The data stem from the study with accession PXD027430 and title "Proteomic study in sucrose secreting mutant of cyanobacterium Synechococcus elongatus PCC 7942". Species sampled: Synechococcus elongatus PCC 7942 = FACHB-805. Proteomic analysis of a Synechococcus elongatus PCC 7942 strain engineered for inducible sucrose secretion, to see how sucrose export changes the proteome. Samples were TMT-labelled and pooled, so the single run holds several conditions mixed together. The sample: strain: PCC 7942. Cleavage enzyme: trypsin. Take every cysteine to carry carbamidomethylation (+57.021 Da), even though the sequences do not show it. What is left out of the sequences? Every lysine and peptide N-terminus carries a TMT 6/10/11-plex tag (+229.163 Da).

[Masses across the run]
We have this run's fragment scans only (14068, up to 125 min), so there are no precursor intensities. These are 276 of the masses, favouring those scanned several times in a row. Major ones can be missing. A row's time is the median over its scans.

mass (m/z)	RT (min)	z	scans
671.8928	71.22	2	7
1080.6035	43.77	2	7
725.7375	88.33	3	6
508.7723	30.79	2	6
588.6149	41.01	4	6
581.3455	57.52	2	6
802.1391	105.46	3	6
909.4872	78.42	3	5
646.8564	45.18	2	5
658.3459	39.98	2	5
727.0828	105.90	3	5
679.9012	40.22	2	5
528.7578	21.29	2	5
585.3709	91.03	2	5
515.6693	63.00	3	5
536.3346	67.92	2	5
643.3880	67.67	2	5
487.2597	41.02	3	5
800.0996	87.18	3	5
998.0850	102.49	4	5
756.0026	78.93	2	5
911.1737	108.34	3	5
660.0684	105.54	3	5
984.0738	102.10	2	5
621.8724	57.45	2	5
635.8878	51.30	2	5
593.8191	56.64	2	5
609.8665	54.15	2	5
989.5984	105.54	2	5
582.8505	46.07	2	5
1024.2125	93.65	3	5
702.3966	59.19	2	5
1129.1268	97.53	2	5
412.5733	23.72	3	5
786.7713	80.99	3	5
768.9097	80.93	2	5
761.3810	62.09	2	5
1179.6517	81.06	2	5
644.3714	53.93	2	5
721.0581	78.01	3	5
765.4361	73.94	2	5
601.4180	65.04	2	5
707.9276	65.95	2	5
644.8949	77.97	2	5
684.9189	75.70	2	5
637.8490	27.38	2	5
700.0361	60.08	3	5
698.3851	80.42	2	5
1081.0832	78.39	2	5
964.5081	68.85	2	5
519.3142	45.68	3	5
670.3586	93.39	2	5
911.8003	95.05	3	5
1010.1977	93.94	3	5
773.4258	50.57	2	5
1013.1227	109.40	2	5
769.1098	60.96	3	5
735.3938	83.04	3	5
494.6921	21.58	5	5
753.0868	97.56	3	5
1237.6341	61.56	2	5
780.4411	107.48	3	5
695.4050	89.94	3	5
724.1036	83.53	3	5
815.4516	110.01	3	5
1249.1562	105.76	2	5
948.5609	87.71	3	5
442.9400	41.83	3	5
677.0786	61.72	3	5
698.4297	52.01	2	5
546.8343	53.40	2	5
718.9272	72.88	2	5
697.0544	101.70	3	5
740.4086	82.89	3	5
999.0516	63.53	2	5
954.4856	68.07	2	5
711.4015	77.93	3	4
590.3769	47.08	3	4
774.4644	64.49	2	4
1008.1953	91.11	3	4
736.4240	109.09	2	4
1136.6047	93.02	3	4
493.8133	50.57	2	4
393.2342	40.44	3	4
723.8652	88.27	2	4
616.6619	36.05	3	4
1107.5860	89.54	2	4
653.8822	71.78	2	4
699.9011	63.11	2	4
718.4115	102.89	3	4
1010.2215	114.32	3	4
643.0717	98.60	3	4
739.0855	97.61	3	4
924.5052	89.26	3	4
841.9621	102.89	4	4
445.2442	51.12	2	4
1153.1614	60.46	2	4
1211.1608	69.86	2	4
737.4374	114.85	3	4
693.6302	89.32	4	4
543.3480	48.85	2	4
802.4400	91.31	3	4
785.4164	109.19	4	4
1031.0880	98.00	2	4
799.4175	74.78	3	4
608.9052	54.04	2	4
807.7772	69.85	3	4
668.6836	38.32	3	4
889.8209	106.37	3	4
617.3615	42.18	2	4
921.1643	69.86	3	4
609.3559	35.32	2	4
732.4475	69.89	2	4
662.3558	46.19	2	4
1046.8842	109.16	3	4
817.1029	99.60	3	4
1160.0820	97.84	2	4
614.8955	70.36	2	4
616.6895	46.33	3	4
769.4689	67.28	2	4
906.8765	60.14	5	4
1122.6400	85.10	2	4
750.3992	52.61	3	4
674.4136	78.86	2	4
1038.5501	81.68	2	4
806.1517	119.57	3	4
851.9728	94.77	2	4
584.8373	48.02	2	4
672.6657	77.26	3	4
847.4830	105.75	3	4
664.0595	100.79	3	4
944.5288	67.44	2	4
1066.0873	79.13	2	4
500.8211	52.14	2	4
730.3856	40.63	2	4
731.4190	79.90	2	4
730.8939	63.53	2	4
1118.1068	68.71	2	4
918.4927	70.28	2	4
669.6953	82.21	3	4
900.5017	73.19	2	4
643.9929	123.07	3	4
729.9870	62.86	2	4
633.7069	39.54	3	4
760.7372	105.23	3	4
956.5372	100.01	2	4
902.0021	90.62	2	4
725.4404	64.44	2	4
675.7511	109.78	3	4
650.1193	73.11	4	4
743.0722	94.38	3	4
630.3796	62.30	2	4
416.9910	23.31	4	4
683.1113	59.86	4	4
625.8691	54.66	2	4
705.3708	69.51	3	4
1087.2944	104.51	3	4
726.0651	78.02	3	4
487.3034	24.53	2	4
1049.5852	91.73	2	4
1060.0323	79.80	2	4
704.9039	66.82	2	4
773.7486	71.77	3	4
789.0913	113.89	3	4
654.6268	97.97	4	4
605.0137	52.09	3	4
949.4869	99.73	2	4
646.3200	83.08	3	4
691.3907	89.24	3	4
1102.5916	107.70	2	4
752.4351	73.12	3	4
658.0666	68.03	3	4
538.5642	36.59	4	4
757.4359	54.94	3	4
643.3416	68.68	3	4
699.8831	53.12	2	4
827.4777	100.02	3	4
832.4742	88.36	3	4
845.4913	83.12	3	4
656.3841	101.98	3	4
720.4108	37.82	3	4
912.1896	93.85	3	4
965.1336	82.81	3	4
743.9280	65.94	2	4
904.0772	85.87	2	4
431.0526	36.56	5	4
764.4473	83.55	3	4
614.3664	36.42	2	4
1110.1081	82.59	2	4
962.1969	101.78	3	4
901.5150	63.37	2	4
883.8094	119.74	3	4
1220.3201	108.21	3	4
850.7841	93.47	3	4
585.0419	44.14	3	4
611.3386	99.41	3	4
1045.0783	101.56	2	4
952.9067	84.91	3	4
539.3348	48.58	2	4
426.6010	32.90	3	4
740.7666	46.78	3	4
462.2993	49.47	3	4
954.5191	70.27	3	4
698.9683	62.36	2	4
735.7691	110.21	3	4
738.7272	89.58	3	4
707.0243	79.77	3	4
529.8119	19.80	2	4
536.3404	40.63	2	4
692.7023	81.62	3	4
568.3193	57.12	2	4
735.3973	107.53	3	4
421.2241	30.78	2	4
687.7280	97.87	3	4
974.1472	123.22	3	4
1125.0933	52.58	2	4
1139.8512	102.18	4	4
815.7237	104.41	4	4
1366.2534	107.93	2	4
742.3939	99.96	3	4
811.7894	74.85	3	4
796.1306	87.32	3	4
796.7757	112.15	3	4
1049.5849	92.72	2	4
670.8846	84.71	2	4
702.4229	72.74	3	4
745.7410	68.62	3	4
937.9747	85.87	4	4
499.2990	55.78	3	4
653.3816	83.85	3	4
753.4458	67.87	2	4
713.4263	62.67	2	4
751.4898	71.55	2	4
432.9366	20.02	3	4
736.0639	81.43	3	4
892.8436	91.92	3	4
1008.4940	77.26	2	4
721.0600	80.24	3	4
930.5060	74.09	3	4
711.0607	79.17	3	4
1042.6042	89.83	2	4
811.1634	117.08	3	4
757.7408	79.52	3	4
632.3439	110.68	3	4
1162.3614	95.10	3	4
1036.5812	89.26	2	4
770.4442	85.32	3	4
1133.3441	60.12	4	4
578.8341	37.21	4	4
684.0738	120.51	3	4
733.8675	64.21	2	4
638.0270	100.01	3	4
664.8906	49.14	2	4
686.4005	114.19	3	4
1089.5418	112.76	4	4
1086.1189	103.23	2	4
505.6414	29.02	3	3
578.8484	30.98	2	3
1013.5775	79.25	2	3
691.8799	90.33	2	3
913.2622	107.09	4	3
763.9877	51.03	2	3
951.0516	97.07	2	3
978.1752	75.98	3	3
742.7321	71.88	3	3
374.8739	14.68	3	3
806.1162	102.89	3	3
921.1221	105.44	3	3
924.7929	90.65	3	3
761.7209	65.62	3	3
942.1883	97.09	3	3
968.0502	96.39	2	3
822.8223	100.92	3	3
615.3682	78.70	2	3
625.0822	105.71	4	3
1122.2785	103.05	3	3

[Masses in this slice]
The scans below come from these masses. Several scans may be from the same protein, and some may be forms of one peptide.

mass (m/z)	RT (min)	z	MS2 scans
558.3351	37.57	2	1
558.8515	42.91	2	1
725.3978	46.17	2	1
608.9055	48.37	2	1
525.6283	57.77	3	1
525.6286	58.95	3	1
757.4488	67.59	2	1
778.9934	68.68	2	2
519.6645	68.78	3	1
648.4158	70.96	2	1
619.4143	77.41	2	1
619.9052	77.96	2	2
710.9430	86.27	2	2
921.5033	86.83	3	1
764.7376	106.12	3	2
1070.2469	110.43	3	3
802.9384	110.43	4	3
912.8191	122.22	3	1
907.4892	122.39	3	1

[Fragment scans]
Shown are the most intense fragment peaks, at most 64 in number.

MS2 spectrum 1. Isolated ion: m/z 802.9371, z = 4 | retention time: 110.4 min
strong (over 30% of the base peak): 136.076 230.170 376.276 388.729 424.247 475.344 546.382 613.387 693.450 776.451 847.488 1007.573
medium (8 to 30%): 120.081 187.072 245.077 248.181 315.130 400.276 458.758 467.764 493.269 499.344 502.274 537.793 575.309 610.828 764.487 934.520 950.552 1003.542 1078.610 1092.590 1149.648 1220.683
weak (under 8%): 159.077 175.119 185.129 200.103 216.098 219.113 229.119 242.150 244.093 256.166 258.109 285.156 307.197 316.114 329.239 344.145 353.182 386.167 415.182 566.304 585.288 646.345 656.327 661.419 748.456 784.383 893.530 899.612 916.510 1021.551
Annotated peaks:
  120.081 imm. F
  136.076 imm. Y
  159.077 internal-AS
  185.129 internal-AI
  187.072 internal-AD
  200.103 internal-AGA
  216.098 internal-SAG
  219.113 internal-AF
  229.119 internal-EV
  230.170 whole tag
  242.150 internal-VAA
  244.093 internal-GGE
  245.077 internal-DE
  256.166 internal-AAI
  258.109 internal-AAD
  285.156 internal-AVN
  315.130 internal-GAAD
  316.114 internal-ADE
  329.239 b1
  344.145 internal-DEV
  376.276 y1
  400.276 b2
  415.182 internal-ADEV
  475.344 y2
  499.344 b3
  546.382 y3
  613.387 b4
  693.450 y4
  748.456 a5
  764.487 y5
  776.451 b5
  847.488 b6
  893.530 y6
  916.510 b7-H2O
  934.520 b7
  950.552 y7
  1003.542 b8-H2O
  1007.573 y8
  1021.551 b8
  1078.610 y9
  1092.590 b9
  1149.648 y10
  1220.683 y11
Call: VAVNYASSAGAADEVVAAIAAAGGEAFAVK [0.99]

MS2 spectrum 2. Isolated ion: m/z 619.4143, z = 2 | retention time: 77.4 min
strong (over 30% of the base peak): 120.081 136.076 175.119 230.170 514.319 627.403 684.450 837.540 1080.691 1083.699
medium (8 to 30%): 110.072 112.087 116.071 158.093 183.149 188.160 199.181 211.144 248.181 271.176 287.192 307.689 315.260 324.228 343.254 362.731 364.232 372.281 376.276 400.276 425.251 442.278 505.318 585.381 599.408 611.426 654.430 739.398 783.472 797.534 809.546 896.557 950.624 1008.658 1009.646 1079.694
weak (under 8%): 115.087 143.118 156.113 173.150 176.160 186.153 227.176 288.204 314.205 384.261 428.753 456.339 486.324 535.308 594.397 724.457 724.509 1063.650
Annotated peaks:
  112.087 imm. R-NH3
  158.093 y1-NH3
  175.119 y1
  230.170 whole tag
  271.176 y2-NH3
  287.192 b1
  288.204 y2
  324.228 internal-LPL
  372.281 a2
  384.261 y3-NH3
  400.276 b2
  486.324 a3
  514.319 b3
  594.397 y5-NH3
  599.408 a4
  611.426 y5
  627.403 b4
  724.457 b5
  724.509 y6
  809.546 a6
  837.540 b6
  950.624 b7
Call: GLNLPLLIR [0.99]
Another precursor seems to contribute: LLEVIPLGR, 2+, precursor 619.91. Ions: y4 442.278, b2 456.339, b3 585.381, y6 654.430, b4 684.450, y7 783.472, b5 797.534, y8 896.557

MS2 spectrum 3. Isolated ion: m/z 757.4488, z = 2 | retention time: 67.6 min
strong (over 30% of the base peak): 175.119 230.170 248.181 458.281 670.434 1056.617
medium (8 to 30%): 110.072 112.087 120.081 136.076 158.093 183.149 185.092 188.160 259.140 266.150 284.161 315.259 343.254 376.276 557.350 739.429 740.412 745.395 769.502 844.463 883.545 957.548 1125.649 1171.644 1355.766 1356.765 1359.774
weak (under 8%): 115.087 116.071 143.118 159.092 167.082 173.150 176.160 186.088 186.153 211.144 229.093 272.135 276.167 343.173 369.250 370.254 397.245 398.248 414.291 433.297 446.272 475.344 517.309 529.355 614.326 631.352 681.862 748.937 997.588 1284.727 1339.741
Annotated peaks:
  112.087 imm. R-NH3
  158.093 y1-NH3
  175.119 y1
  186.088 internal-NA
  229.093 internal-NN
  230.170 whole tag
  259.140 y2-NH3
  276.167 y2
  315.259 a1
  343.254 b1
  446.272 y4
  458.281 b2
  517.309 y5
  529.355 a3
  557.350 b3
  614.326 y6-NH3
  631.352 y6
  670.434 b4
  745.395 y7
  748.937 precursor-NH3++
  769.502 b5
  844.463 y8
  883.545 b6
  957.548 y9
  997.588 b7
  1056.617 y10
  1125.649 b9
  1171.644 y11
Call: LDVLVNNAGITR [0.99]

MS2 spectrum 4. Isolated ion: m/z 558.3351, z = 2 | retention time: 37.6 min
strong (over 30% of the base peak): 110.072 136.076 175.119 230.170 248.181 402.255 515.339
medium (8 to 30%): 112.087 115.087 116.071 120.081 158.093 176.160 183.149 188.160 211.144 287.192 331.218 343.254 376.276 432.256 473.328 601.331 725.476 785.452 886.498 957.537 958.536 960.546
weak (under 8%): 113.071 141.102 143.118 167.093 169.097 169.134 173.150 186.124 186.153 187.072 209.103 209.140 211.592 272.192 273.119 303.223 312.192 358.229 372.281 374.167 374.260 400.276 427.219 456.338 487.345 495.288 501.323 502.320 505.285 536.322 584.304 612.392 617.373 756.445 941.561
Annotated peaks:
  112.087 imm. R-NH3
  158.093 y1-NH3
  175.119 y1
  230.170 whole tag
  273.119 y2-NH3
  303.223 a1
  312.192 internal-PLT
  331.218 b1
  374.167 y3-NH3
  374.260 a2
  402.255 b2
  427.219 internal-PLTD
  487.345 a3
  515.339 b3
  584.304 y5-NH3
  601.331 y5
  612.392 b4
  725.476 b5
  785.452 y7
Call: TALPLTDR [0.99]

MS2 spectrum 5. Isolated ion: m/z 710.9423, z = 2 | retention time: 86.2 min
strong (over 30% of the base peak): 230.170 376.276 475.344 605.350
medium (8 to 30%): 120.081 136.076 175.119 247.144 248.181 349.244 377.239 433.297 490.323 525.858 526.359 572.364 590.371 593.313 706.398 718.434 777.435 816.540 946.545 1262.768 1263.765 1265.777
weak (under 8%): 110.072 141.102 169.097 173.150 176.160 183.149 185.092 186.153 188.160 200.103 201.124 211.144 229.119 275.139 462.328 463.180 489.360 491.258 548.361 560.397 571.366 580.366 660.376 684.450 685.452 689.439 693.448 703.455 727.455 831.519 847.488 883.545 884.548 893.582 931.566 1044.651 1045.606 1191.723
Annotated peaks:
  120.081 imm. F
  201.124 internal-ID-CO
  229.119 internal-ID
  230.170 whole tag
  349.244 a1
  376.276 y1
  377.239 b1
  462.328 a2
  475.344 y2
  490.323 b2
  572.364 y3-H2O
  590.371 y3
  605.350 b3
  685.452 y4-H2O
  703.455 y4
  718.434 b4
  816.540 y5
  831.519 b5
  931.566 y6
  946.545 b6
  1044.651 y7
  1045.606 b7
Call: FIDLLDVK [0.99]

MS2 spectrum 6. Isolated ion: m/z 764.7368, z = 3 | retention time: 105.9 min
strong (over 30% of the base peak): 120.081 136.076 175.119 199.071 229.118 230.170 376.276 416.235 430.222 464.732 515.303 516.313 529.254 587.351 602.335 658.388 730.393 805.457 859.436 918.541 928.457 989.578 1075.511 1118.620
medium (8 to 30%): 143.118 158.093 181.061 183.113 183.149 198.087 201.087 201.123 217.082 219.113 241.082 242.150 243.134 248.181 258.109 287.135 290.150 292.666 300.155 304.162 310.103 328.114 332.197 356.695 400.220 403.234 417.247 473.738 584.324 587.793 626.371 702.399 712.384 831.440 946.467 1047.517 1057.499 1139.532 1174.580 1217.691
Annotated peaks:
  120.081 imm. F
  158.093 y1-NH3
  175.119 y1
  199.071 internal-ES-H2O
  201.087 internal-EA
  201.123 internal-EV-CO
  217.082 internal-ES
  219.113 internal-FA
  229.118 internal-EV
  230.170 whole tag
  242.150 internal-AAV
  243.134 internal-IE
  258.109 internal-QE
  287.135 y2-NH3
  290.150 internal-FAA
  300.155 internal-VEA
  304.162 y2
  332.197 internal-ALF
  400.220 y3-NH3
  403.234 y7++
  416.235 b2
  417.247 y3
  515.303 b3
  516.313 y4
  584.324 b4-H2O
  587.351 y5
  602.335 b4
  658.388 y6
  702.399 a5
  712.384 b5-H2O
  730.393 b5
  805.457 y7
  831.440 a6
  859.436 b6
  918.541 y8
  928.457 b7-H2O
  946.467 b7
  989.578 y9
  1047.517 a8
  1057.499 b8-H2O
  1075.511 b8
  1118.620 y10
  1174.580 b9
  1217.691 y11
Call: ADVSQESEVEALFAAVIER [0.99]

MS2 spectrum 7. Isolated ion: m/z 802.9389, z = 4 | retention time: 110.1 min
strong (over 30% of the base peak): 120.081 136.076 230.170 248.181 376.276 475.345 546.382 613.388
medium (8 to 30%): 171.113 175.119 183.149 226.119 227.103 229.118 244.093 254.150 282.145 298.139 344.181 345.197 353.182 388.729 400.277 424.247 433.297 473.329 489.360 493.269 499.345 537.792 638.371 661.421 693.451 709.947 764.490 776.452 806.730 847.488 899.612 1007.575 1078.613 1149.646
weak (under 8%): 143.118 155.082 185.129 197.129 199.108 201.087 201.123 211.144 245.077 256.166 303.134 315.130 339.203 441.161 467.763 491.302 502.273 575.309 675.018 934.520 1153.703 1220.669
Same precursor as scan 1 and at about the same time. Shared peaks include that scan's y1, y2, y3, y4, y5, y8, y9 and y10.
Annotated peaks:
  120.081 imm. F
  136.076 imm. Y
  143.118 internal-AV-CO
  171.113 internal-AV
  185.129 internal-AI
  201.087 internal-EA
  201.123 internal-EV-CO
  229.118 internal-EV
  230.170 whole tag
  244.093 internal-GGE
  245.077 internal-DE
  256.166 internal-AAI
  315.130 internal-GAAD
  376.276 y1
  400.277 b2
  475.345 y2
  499.345 b3
  546.382 y3
  613.388 b4
  693.451 y4
  764.490 y5
  776.452 b5
  847.488 b6
  934.520 b7
  1007.575 y8
  1078.613 y9
  1149.646 y10
Call: VAVNYASSAGAADEVVAAIAAAGGEAFAVK [0.99]

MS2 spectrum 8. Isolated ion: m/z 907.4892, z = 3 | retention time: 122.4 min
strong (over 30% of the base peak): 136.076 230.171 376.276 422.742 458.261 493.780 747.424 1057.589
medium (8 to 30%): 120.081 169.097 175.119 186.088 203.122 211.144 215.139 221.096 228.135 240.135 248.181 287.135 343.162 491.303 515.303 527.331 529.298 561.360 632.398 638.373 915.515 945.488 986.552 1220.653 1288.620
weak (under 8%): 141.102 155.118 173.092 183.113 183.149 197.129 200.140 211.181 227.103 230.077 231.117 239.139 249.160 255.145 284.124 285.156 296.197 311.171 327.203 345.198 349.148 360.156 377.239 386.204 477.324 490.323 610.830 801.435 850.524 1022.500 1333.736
Annotated peaks:
  120.081 imm. F
  136.076 imm. Y
  221.096 y2
  228.135 internal-GGL
  230.077 internal-DGG
  230.171 whole tag
  240.135 internal-PAA
  284.124 internal-ADP
  285.156 internal-GQV
  287.135 internal-TGQ
  311.171 internal-PAAA
  327.203 internal-VIN
  343.162 internal-NID
  377.239 b1
  386.204 internal-TGQV
  490.323 b2
  561.360 b3
  632.398 b4
  747.424 b5
  915.515 b7
  986.552 b8
  1057.589 b9
  1220.653 b10
  1333.736 b11
Call: FLAADPAAAYITGQVINIDGGLVMA [0.90]

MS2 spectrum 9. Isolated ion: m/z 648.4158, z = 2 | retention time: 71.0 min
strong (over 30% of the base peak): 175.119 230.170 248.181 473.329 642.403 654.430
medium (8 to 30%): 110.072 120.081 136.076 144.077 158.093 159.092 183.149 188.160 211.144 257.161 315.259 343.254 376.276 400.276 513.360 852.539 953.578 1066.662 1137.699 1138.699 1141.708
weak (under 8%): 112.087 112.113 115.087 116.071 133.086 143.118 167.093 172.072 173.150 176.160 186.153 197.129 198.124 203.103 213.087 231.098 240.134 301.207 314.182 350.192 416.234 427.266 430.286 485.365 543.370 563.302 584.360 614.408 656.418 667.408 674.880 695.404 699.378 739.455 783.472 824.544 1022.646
Annotated peaks:
  112.087 imm. R-NH3
  158.093 y1-NH3
  175.119 y1
  230.170 whole tag
  257.161 y2-NH3
  314.182 y3-NH3
  315.259 a1
  343.254 b1
  400.276 b2
  427.266 y4-NH3
  485.365 a3
  513.360 b3
  614.408 a4
  642.403 b4
  654.430 y6
  739.455 b5
  783.472 y7
  824.544 a6
  852.539 b6
  953.578 y9
  1022.646 b8
Call: LGIEPILGVR [0.99]

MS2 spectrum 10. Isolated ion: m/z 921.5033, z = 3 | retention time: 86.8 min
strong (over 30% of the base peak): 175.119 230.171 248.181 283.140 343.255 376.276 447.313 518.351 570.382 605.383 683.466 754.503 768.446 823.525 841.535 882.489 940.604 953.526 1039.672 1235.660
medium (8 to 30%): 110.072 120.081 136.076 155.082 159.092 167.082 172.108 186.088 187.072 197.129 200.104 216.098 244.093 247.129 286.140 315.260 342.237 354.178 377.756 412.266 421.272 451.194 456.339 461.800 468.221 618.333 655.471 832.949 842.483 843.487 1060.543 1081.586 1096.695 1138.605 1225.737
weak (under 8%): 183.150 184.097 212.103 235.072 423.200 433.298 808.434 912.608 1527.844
Annotated peaks:
  136.076 imm. Y
  155.082 internal-PG
  172.108 internal-QA-CO
  186.088 internal-GQ
  187.072 internal-GE
  200.104 internal-QA
  212.103 internal-NP
  230.171 whole tag
  283.140 internal-PGQ
  286.140 internal-VGE
  315.260 a1
  343.255 b1
  354.178 internal-PGQA
  376.276 y1
  447.313 y2
  456.339 b2
  468.221 internal-PGQAN
  518.351 y3
  570.382 b3
  605.383 y4
  618.333 y10++
  655.471 a4
  683.466 b4
  754.503 b5
  768.446 y5
  823.525 b6-H2O
  841.535 b6
  882.489 y6
  912.608 a7
  940.604 b7
  953.526 y7
  1039.672 b8
  1081.586 y8
  1096.695 b9
  1138.605 y9
  1225.737 b10
  1235.660 y10
  1527.844 b13
Call: IINIASVVGEMGNPGQANYSAAK [0.99]

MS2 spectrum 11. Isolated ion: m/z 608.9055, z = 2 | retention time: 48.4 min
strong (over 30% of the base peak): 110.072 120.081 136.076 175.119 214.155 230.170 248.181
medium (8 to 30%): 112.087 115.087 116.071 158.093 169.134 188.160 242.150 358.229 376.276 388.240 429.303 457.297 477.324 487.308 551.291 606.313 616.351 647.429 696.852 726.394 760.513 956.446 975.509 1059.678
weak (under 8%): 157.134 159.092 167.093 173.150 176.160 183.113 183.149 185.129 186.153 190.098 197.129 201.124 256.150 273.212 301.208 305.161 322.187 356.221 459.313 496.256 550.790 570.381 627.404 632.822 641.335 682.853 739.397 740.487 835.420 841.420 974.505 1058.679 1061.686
Annotated peaks:
  230.170 whole tag
  273.212 a1
  301.208 b1
  358.229 b2
  376.276 y1
  429.303 a3
  457.297 b3
  459.313 y2-H2O
  477.324 y2
  570.381 b4
  627.404 b5
  647.429 y4
  740.487 b6
  760.513 y5
Call: AGVIGLTK [0.99]
Another precursor seems to contribute: GTVEVRDDYQLFR, 3+, precursor 609.66. Ions: y1 175.119, y2 322.187, b2 388.240, b3 487.308, b4 616.351, y5 726.394, y6 841.420, y7 956.446

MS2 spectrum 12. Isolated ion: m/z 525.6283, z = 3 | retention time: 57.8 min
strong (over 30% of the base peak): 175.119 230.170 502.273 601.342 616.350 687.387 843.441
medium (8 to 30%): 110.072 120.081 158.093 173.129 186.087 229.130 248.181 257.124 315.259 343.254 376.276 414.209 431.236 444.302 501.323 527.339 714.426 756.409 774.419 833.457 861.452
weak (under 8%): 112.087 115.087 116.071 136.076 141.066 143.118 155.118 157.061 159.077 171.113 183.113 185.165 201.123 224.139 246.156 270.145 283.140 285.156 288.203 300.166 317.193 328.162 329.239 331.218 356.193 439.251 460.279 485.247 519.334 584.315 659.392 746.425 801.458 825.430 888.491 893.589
Annotated peaks:
  110.072 imm. H
  112.087 imm. R-NH3
  136.076 imm. Y
  158.093 y1-NH3
  175.119 y1
  229.130 y4-NH3++
  230.170 whole tag
  431.236 y8++
  687.387 y6
  714.426 b4
  756.409 y7-H2O
  774.419 y7
  801.458 b5
  843.441 y8-H2O
  861.452 y8
  888.491 b6
Call: AYLHSSGREIGR [0.35]

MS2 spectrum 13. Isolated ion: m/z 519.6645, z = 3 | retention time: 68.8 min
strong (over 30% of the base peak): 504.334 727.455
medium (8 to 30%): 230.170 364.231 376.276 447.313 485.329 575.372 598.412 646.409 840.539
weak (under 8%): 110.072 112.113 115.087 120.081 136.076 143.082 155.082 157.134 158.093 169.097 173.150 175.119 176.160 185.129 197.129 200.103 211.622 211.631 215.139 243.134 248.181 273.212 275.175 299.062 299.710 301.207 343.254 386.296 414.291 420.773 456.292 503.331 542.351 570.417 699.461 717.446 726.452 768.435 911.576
Annotated peaks:
  115.087 internal-AA-CO
  143.082 internal-AA
  157.134 internal-IA-CO
  185.129 internal-IA
  200.103 internal-AAG
  215.139 internal-LE-CO
  230.170 whole tag
  243.134 internal-LE
  273.212 a1
  301.207 b1
  376.276 y1
  386.296 a2
  414.291 b2
  447.313 y2
  485.329 b3
  504.334 y3
  570.417 a4
  575.372 y4
  598.412 b4
  646.409 y5
  699.461 a5
  717.446 y6
  727.455 b5
  840.539 b6
  911.576 b7
Call: AIALELAAAGAK [0.99]

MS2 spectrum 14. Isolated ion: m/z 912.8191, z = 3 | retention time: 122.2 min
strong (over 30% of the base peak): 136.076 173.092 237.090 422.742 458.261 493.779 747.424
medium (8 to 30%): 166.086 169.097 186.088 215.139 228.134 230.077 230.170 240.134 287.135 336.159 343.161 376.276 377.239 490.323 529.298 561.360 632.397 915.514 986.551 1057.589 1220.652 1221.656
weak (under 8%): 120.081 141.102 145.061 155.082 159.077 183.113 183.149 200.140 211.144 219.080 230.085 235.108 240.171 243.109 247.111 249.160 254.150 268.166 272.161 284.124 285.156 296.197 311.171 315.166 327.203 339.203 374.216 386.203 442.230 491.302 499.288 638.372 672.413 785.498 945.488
Against scan 8, the neutral mass is about 15.99 Da heavier. Recurring here: scan 8's b2, b3, b4, b5, b7, b8, b9 and b10. Shifted by that mass: scan 8's y2 to 237.090.
Annotated peaks:
  120.081 imm. F
  136.076 imm. Y
  173.092 y2-CH4SO
  219.080 y2-H2O
  228.134 internal-GGL
  230.077 internal-DGG
  230.170 whole tag
  237.090 y2
  240.134 internal-PAA
  272.161 y3-CH4SO
  284.124 internal-ADP
  285.156 internal-GQV
  287.135 internal-TGQ
  311.171 internal-PAAA
  327.203 internal-VIN
  336.159 y3
  343.161 internal-NID
  377.239 b1
  386.203 internal-TGQV
  490.323 b2
  499.288 y6-CH4SO
  561.360 b3
  632.397 b4
  747.424 b5
  915.514 b7
  986.551 b8
  1057.589 b9
  1220.652 b10
  1221.656 b10 iso1
Call: FLAADPAAAYITGQVINIDGGLVM[+15.9949]A [0.90]

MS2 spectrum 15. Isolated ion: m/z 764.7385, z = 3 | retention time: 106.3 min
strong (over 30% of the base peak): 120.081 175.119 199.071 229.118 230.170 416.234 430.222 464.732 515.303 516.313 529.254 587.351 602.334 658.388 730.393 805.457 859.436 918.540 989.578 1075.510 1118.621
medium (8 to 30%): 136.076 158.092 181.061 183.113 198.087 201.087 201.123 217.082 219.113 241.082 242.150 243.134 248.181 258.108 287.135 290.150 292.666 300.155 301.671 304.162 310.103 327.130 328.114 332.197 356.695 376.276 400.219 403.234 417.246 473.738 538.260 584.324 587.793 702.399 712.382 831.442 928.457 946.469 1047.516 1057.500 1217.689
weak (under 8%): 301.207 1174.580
The same precursor as scan 6 and at about the same time. Shared peaks include scan 6's y5, y6, y7, y7++, y8, y9, y10 and y11.
Annotated peaks:
  120.081 imm. F
  158.092 y1-NH3
  175.119 y1
  199.071 internal-ES-H2O
  201.087 internal-EA
  201.123 internal-EV-CO
  217.082 internal-ES
  219.113 internal-FA
  229.118 internal-EV
  230.170 whole tag
  242.150 internal-AAV
  243.134 internal-IE
  258.108 internal-QE
  287.135 y2-NH3
  290.150 internal-FAA
  300.155 internal-VEA
  301.207 b1
  304.162 y2
  332.197 internal-ALF
  400.219 y3-NH3
  403.234 y7++
  416.234 b2
  417.246 y3
  515.303 b3
  516.313 y4
  584.324 b4-H2O
  587.351 y5
  602.334 b4
  658.388 y6
  702.399 a5
  712.382 b5-H2O
  730.393 b5
  805.457 y7
  831.442 a6
  859.436 b6
  918.540 y8
  928.457 b7-H2O
  946.469 b7
  989.578 y9
  1047.516 a8
  1057.500 b8-H2O
  1075.510 b8
  1118.621 y10
  1174.580 b9
  1217.689 y11
Call: ADVSQESEVEALFAAVIER [0.99]

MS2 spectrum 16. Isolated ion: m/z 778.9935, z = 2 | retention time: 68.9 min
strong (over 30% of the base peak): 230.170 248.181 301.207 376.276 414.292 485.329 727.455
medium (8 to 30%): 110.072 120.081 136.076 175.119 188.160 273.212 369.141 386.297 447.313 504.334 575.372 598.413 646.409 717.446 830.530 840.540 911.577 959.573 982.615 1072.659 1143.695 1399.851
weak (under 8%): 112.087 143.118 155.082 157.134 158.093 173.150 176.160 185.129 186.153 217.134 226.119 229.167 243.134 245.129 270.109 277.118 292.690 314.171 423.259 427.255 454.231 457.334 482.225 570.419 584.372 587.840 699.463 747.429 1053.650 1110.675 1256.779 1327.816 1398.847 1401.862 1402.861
Same neutral mass as scan 13, in a different charge state and at about the same time. The peaks in common include scan 13's b6, b7, y1, y2, y3, y4, y5 and y6.
Annotated peaks:
  157.134 internal-IA-CO
  185.129 internal-IA
  230.170 whole tag
  243.134 internal-LE
  273.212 a1
  301.207 b1
  314.171 internal-ALE
  376.276 y1
  386.297 a2
  414.292 b2
  427.255 internal-IALE
  447.313 y2
  457.334 a3
  485.329 b3
  504.334 y3
  570.419 a4
  575.372 y4
  598.413 b4
  646.409 y5
  699.463 a5
  717.446 y6
  727.455 b5
  830.530 y7
  840.540 b6
  911.577 b7
  959.573 y8
  982.615 b8
  1053.650 b9
  1072.659 y9
  1110.675 b10
  1143.695 y10
  1256.779 y11
Call: AIALELAAAGAK [0.99]

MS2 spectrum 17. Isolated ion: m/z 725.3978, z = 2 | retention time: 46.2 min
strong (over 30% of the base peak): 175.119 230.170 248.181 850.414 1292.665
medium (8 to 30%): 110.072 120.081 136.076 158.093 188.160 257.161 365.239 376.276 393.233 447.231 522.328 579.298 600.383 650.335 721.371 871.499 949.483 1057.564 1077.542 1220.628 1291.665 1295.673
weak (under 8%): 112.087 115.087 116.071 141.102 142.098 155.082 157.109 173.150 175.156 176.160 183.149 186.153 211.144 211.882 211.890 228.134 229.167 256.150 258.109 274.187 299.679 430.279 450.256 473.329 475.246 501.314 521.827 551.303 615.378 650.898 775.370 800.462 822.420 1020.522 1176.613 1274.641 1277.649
Annotated peaks:
  112.087 imm. R-NH3
  136.076 imm. Y
  157.109 y1-H2O
  158.093 y1-NH3
  175.119 y1
  228.134 internal-VAG
  230.170 whole tag
  257.161 y2-NH3
  258.109 internal-GEA
  274.187 y2
  365.239 a1
  393.233 b1
  430.279 y4
  450.256 b2
  501.314 y5
  551.303 a3
  579.298 b3
  600.383 y6
  650.335 b4
  721.371 b5
  800.462 y8
  822.420 a6
  850.414 b6
  871.499 y9
  949.483 b7
  1020.522 b8
  1057.564 y11
  1077.542 b9
  1176.613 b10
Call: YGEAAEVAGVVR [0.99]

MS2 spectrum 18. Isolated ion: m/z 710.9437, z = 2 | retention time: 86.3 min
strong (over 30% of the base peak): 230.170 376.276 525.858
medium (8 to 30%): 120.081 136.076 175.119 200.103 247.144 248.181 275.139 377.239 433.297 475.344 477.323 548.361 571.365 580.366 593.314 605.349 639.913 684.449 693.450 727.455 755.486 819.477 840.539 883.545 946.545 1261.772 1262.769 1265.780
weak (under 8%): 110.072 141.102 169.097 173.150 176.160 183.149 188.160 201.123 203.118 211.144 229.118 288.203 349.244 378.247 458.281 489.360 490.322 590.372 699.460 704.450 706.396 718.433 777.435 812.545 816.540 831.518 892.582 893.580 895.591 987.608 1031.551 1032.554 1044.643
The same precursor as scan 5 and at about the same time. Shared peaks include scan 5's b4, b5, b6, y1, y2, y3, y5 and y7.
Annotated peaks:
  120.081 imm. F
  230.170 whole tag
  349.244 a1
  376.276 y1
  377.239 b1
  475.344 y2
  490.322 b2
  590.372 y3
  605.349 b3
  718.433 b4
  816.540 y5
  831.518 b5
  946.545 b6
  1044.643 y7
Call: FIDLLDVK [0.99]

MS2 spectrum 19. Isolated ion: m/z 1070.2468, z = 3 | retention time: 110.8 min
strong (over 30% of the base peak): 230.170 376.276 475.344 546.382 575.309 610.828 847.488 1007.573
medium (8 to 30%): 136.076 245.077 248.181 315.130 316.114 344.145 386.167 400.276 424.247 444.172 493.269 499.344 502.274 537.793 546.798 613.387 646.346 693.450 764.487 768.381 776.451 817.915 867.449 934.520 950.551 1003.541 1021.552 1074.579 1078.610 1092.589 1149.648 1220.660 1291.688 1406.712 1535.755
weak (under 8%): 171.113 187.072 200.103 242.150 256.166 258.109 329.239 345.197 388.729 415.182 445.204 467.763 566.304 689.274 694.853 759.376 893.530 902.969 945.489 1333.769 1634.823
Same neutral mass as scan 1, at another charge and at about the same time. The peaks in common include that scan's y3, y4, y5, y6, y7, y8, y9 and y10.
Annotated peaks:
  136.076 imm. Y
  171.113 internal-AV
  187.072 internal-AD
  200.103 internal-AGA
  230.170 whole tag
  242.150 internal-VAA
  245.077 internal-DE
  256.166 internal-AAI
  258.109 internal-AAD
  315.130 internal-GAAD
  316.114 internal-ADE
  329.239 b1
  344.145 internal-DEV
  376.276 y1
  400.276 b2
  415.182 internal-ADEV
  475.344 y2
  499.344 b3
  546.382 y3
  613.387 b4
  693.450 y4
  764.487 y5
  776.451 b5
  847.488 b6
  893.530 y6
  934.520 b7
  950.551 y7
  1003.541 b8-H2O
  1007.573 y8
  1021.552 b8
  1074.579 b9-H2O
  1078.610 y9
  1092.589 b9
  1149.648 y10
  1291.688 b12
  1333.769 y12
  1406.712 b13
  1535.755 b14
  1634.823 b15
Call: VAVNYASSAGAADEVVAAIAAAGGEAFAVK [0.99]

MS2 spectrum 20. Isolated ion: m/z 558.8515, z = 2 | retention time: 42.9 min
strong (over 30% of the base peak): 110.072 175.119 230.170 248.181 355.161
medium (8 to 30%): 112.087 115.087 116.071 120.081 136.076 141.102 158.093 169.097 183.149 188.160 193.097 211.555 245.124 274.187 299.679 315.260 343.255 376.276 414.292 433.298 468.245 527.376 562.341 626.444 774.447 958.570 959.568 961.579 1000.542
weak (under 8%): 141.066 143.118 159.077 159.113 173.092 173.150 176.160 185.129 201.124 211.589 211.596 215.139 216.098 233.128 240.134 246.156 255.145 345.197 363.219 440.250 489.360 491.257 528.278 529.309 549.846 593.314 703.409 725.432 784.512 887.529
Annotated peaks:
  112.087 imm. R-NH3
  158.093 y1-NH3
  175.119 y1
  216.098 internal-GAS
  230.170 whole tag
  245.124 y2-NH3
  315.260 a1
  343.255 b1
  414.292 b2
  491.257 y5
  527.376 b3
  549.846 precursor-H2O++
  626.444 b4
  703.409 y7
  774.447 y8
  784.512 b6
Call: IALVTGASR [0.99]

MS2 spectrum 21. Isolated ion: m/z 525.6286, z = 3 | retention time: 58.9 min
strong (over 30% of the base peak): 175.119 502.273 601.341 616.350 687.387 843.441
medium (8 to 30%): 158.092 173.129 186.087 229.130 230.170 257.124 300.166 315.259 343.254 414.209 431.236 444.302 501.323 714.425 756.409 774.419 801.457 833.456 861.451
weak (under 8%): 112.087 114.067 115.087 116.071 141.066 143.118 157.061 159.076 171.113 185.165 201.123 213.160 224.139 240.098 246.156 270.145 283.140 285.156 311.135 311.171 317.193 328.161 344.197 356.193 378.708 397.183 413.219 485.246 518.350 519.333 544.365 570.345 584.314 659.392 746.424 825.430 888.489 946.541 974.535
Annotated peaks:
  112.087 imm. R-NH3
  158.092 y1-NH3
  175.119 y1
  230.170 whole tag
  344.197 y6++
  378.708 y7-H2O++
  431.236 y8++
  687.387 y6
  714.425 b4
  756.409 y7-H2O
  774.419 y7
  801.457 b5
  843.441 y8-H2O
  861.451 y8
  888.489 b6
Call: AYLHSSGREIGR [0.85]

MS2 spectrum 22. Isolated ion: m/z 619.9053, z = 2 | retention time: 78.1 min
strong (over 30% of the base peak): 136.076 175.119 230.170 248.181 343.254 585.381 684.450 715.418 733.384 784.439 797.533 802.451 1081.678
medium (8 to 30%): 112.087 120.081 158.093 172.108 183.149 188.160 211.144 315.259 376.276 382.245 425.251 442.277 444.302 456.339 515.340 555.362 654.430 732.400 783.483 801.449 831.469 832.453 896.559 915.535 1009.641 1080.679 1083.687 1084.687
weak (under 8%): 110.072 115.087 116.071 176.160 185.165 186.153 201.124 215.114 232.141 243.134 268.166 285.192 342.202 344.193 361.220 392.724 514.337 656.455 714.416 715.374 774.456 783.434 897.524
Annotated peaks:
  112.087 imm. R-NH3
  158.093 y1-NH3
  175.119 y1
  215.114 y2-NH3
  230.170 whole tag
  232.141 y2
  268.166 internal-PLG
  315.259 a1
  342.202 internal-LEV
  343.254 b1
  425.251 y4-NH3
  442.277 y4
  456.339 b2
  555.362 y5
  585.381 b3
  654.430 y6
  656.455 a4
  684.450 b4
  797.533 b5
  896.559 y8
Call: LLEVIPLGR [0.99]

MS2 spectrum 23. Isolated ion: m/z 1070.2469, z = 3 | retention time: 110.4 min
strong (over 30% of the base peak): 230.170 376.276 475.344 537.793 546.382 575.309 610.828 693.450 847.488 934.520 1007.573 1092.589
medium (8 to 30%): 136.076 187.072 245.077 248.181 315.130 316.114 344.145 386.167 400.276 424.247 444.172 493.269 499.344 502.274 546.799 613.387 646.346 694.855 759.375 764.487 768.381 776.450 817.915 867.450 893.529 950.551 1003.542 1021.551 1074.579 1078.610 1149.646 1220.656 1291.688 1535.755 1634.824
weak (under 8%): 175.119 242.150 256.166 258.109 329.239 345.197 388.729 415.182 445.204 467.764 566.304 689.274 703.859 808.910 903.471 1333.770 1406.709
Same precursor as scan 19 and at about the same time. Shared peaks include scan 19's y4, y5, y6, y7, y8, y9, y10 and y12.
Annotated peaks:
  136.076 imm. Y
  187.072 internal-AD
  230.170 whole tag
  242.150 internal-VAA
  245.077 internal-DE
  256.166 internal-AAI
  258.109 internal-AAD
  315.130 internal-GAAD
  316.114 internal-ADE
  329.239 b1
  344.145 internal-DEV
  376.276 y1
  400.276 b2
  415.182 internal-ADEV
  475.344 y2
  499.344 b3
  546.382 y3
  613.387 b4
  693.450 y4
  764.487 y5
  776.450 b5
  847.488 b6
  893.529 y6
  934.520 b7
  950.551 y7
  1003.542 b8-H2O
  1007.573 y8
  1021.551 b8
  1074.579 b9-H2O
  1078.610 y9
  1092.589 b9
  1149.646 y10
  1220.656 b11
  1291.688 b12
  1333.770 y12
  1406.709 b13
  1535.755 b14
  1634.824 b15
Call: VAVNYASSAGAADEVVAAIAAAGGEAFAVK [0.99]

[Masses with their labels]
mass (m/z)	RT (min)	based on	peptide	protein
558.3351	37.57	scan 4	TALPLTDR	3-oxoacyl-[acyl-carrier-protein] reductase (Q31QF3)
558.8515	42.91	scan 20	IALVTGASR	3-oxoacyl-[acyl-carrier-protein] reductase (Q31QF3)
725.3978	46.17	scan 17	YGEAAEVAGVVR	3-oxoacyl-[acyl-carrier-protein] reductase (Q31QF3)
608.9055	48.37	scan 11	AGVIGLTK	3-oxoacyl-[acyl-carrier-protein] reductase (Q31QF3)
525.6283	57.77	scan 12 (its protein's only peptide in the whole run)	AYLHSSGREIGR (only a guess)	NlpC/P60 domain-containing protein (Q31Q12), if the peptide is right (rests on one peptide)
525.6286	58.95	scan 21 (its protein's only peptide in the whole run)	AYLHSSGREIGR	NlpC/P60 domain-containing protein (Q31Q12) (rests on one peptide)
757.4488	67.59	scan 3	LDVLVNNAGITR	3-oxoacyl-[acyl-carrier-protein] reductase (Q31QF3)
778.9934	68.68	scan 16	AIALELAAAGAK	3-oxoacyl-[acyl-carrier-protein] reductase (Q31QF3)
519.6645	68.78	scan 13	AIALELAAAGAK	3-oxoacyl-[acyl-carrier-protein] reductase (Q31QF3)
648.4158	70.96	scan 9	LGIEPILGVR	speA
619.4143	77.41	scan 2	GLNLPLLIR	speA
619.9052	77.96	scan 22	LLEVIPLGR	3-oxoacyl-[acyl-carrier-protein] reductase (Q31QF3)
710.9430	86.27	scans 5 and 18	FIDLLDVK	speA
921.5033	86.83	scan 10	IINIASVVGEMGNPGQANYSAAK	3-oxoacyl-[acyl-carrier-protein] reductase (Q31QF3)
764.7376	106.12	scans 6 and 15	ADVSQESEVEALFAAVIER	3-oxoacyl-[acyl-carrier-protein] reductase (Q31QF3)
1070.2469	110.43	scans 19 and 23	VAVNYASSAGAADEVVAAIAAAGGEAFAVK	3-oxoacyl-[acyl-carrier-protein] reductase (Q31QF3)
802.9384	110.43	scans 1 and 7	VAVNYASSAGAADEVVAAIAAAGGEAFAVK	3-oxoacyl-[acyl-carrier-protein] reductase (Q31QF3)
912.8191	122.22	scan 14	FLAADPAAAYITGQVINIDGGLVM[+15.9949]A	3-oxoacyl-[acyl-carrier-protein] reductase (Q31QF3)
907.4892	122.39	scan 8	FLAADPAAAYITGQVINIDGGLVMA	3-oxoacyl-[acyl-carrier-protein] reductase (Q31QF3)

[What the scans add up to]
- Scans 1, 3, 4, 6, 7, 8, 10, 11, 13, 14, 15, 16, 17, 19, 20, 22 and 23: 11 peptides of 3-oxoacyl-[acyl-carrier-protein] reductase (Synpcc7942_0684, Q31QF3). These scans cover residues 2-18, 23-83, 87-98, 140-170 and 204-249 of its 249 residues.
- Scans 2, 5, 9 and 18: 3 peptides of Biosynthetic arginine decarboxylase (speA, Q31PF2). These scans cover residues 72-80, 204-213 and 523-530 of its 647 residues.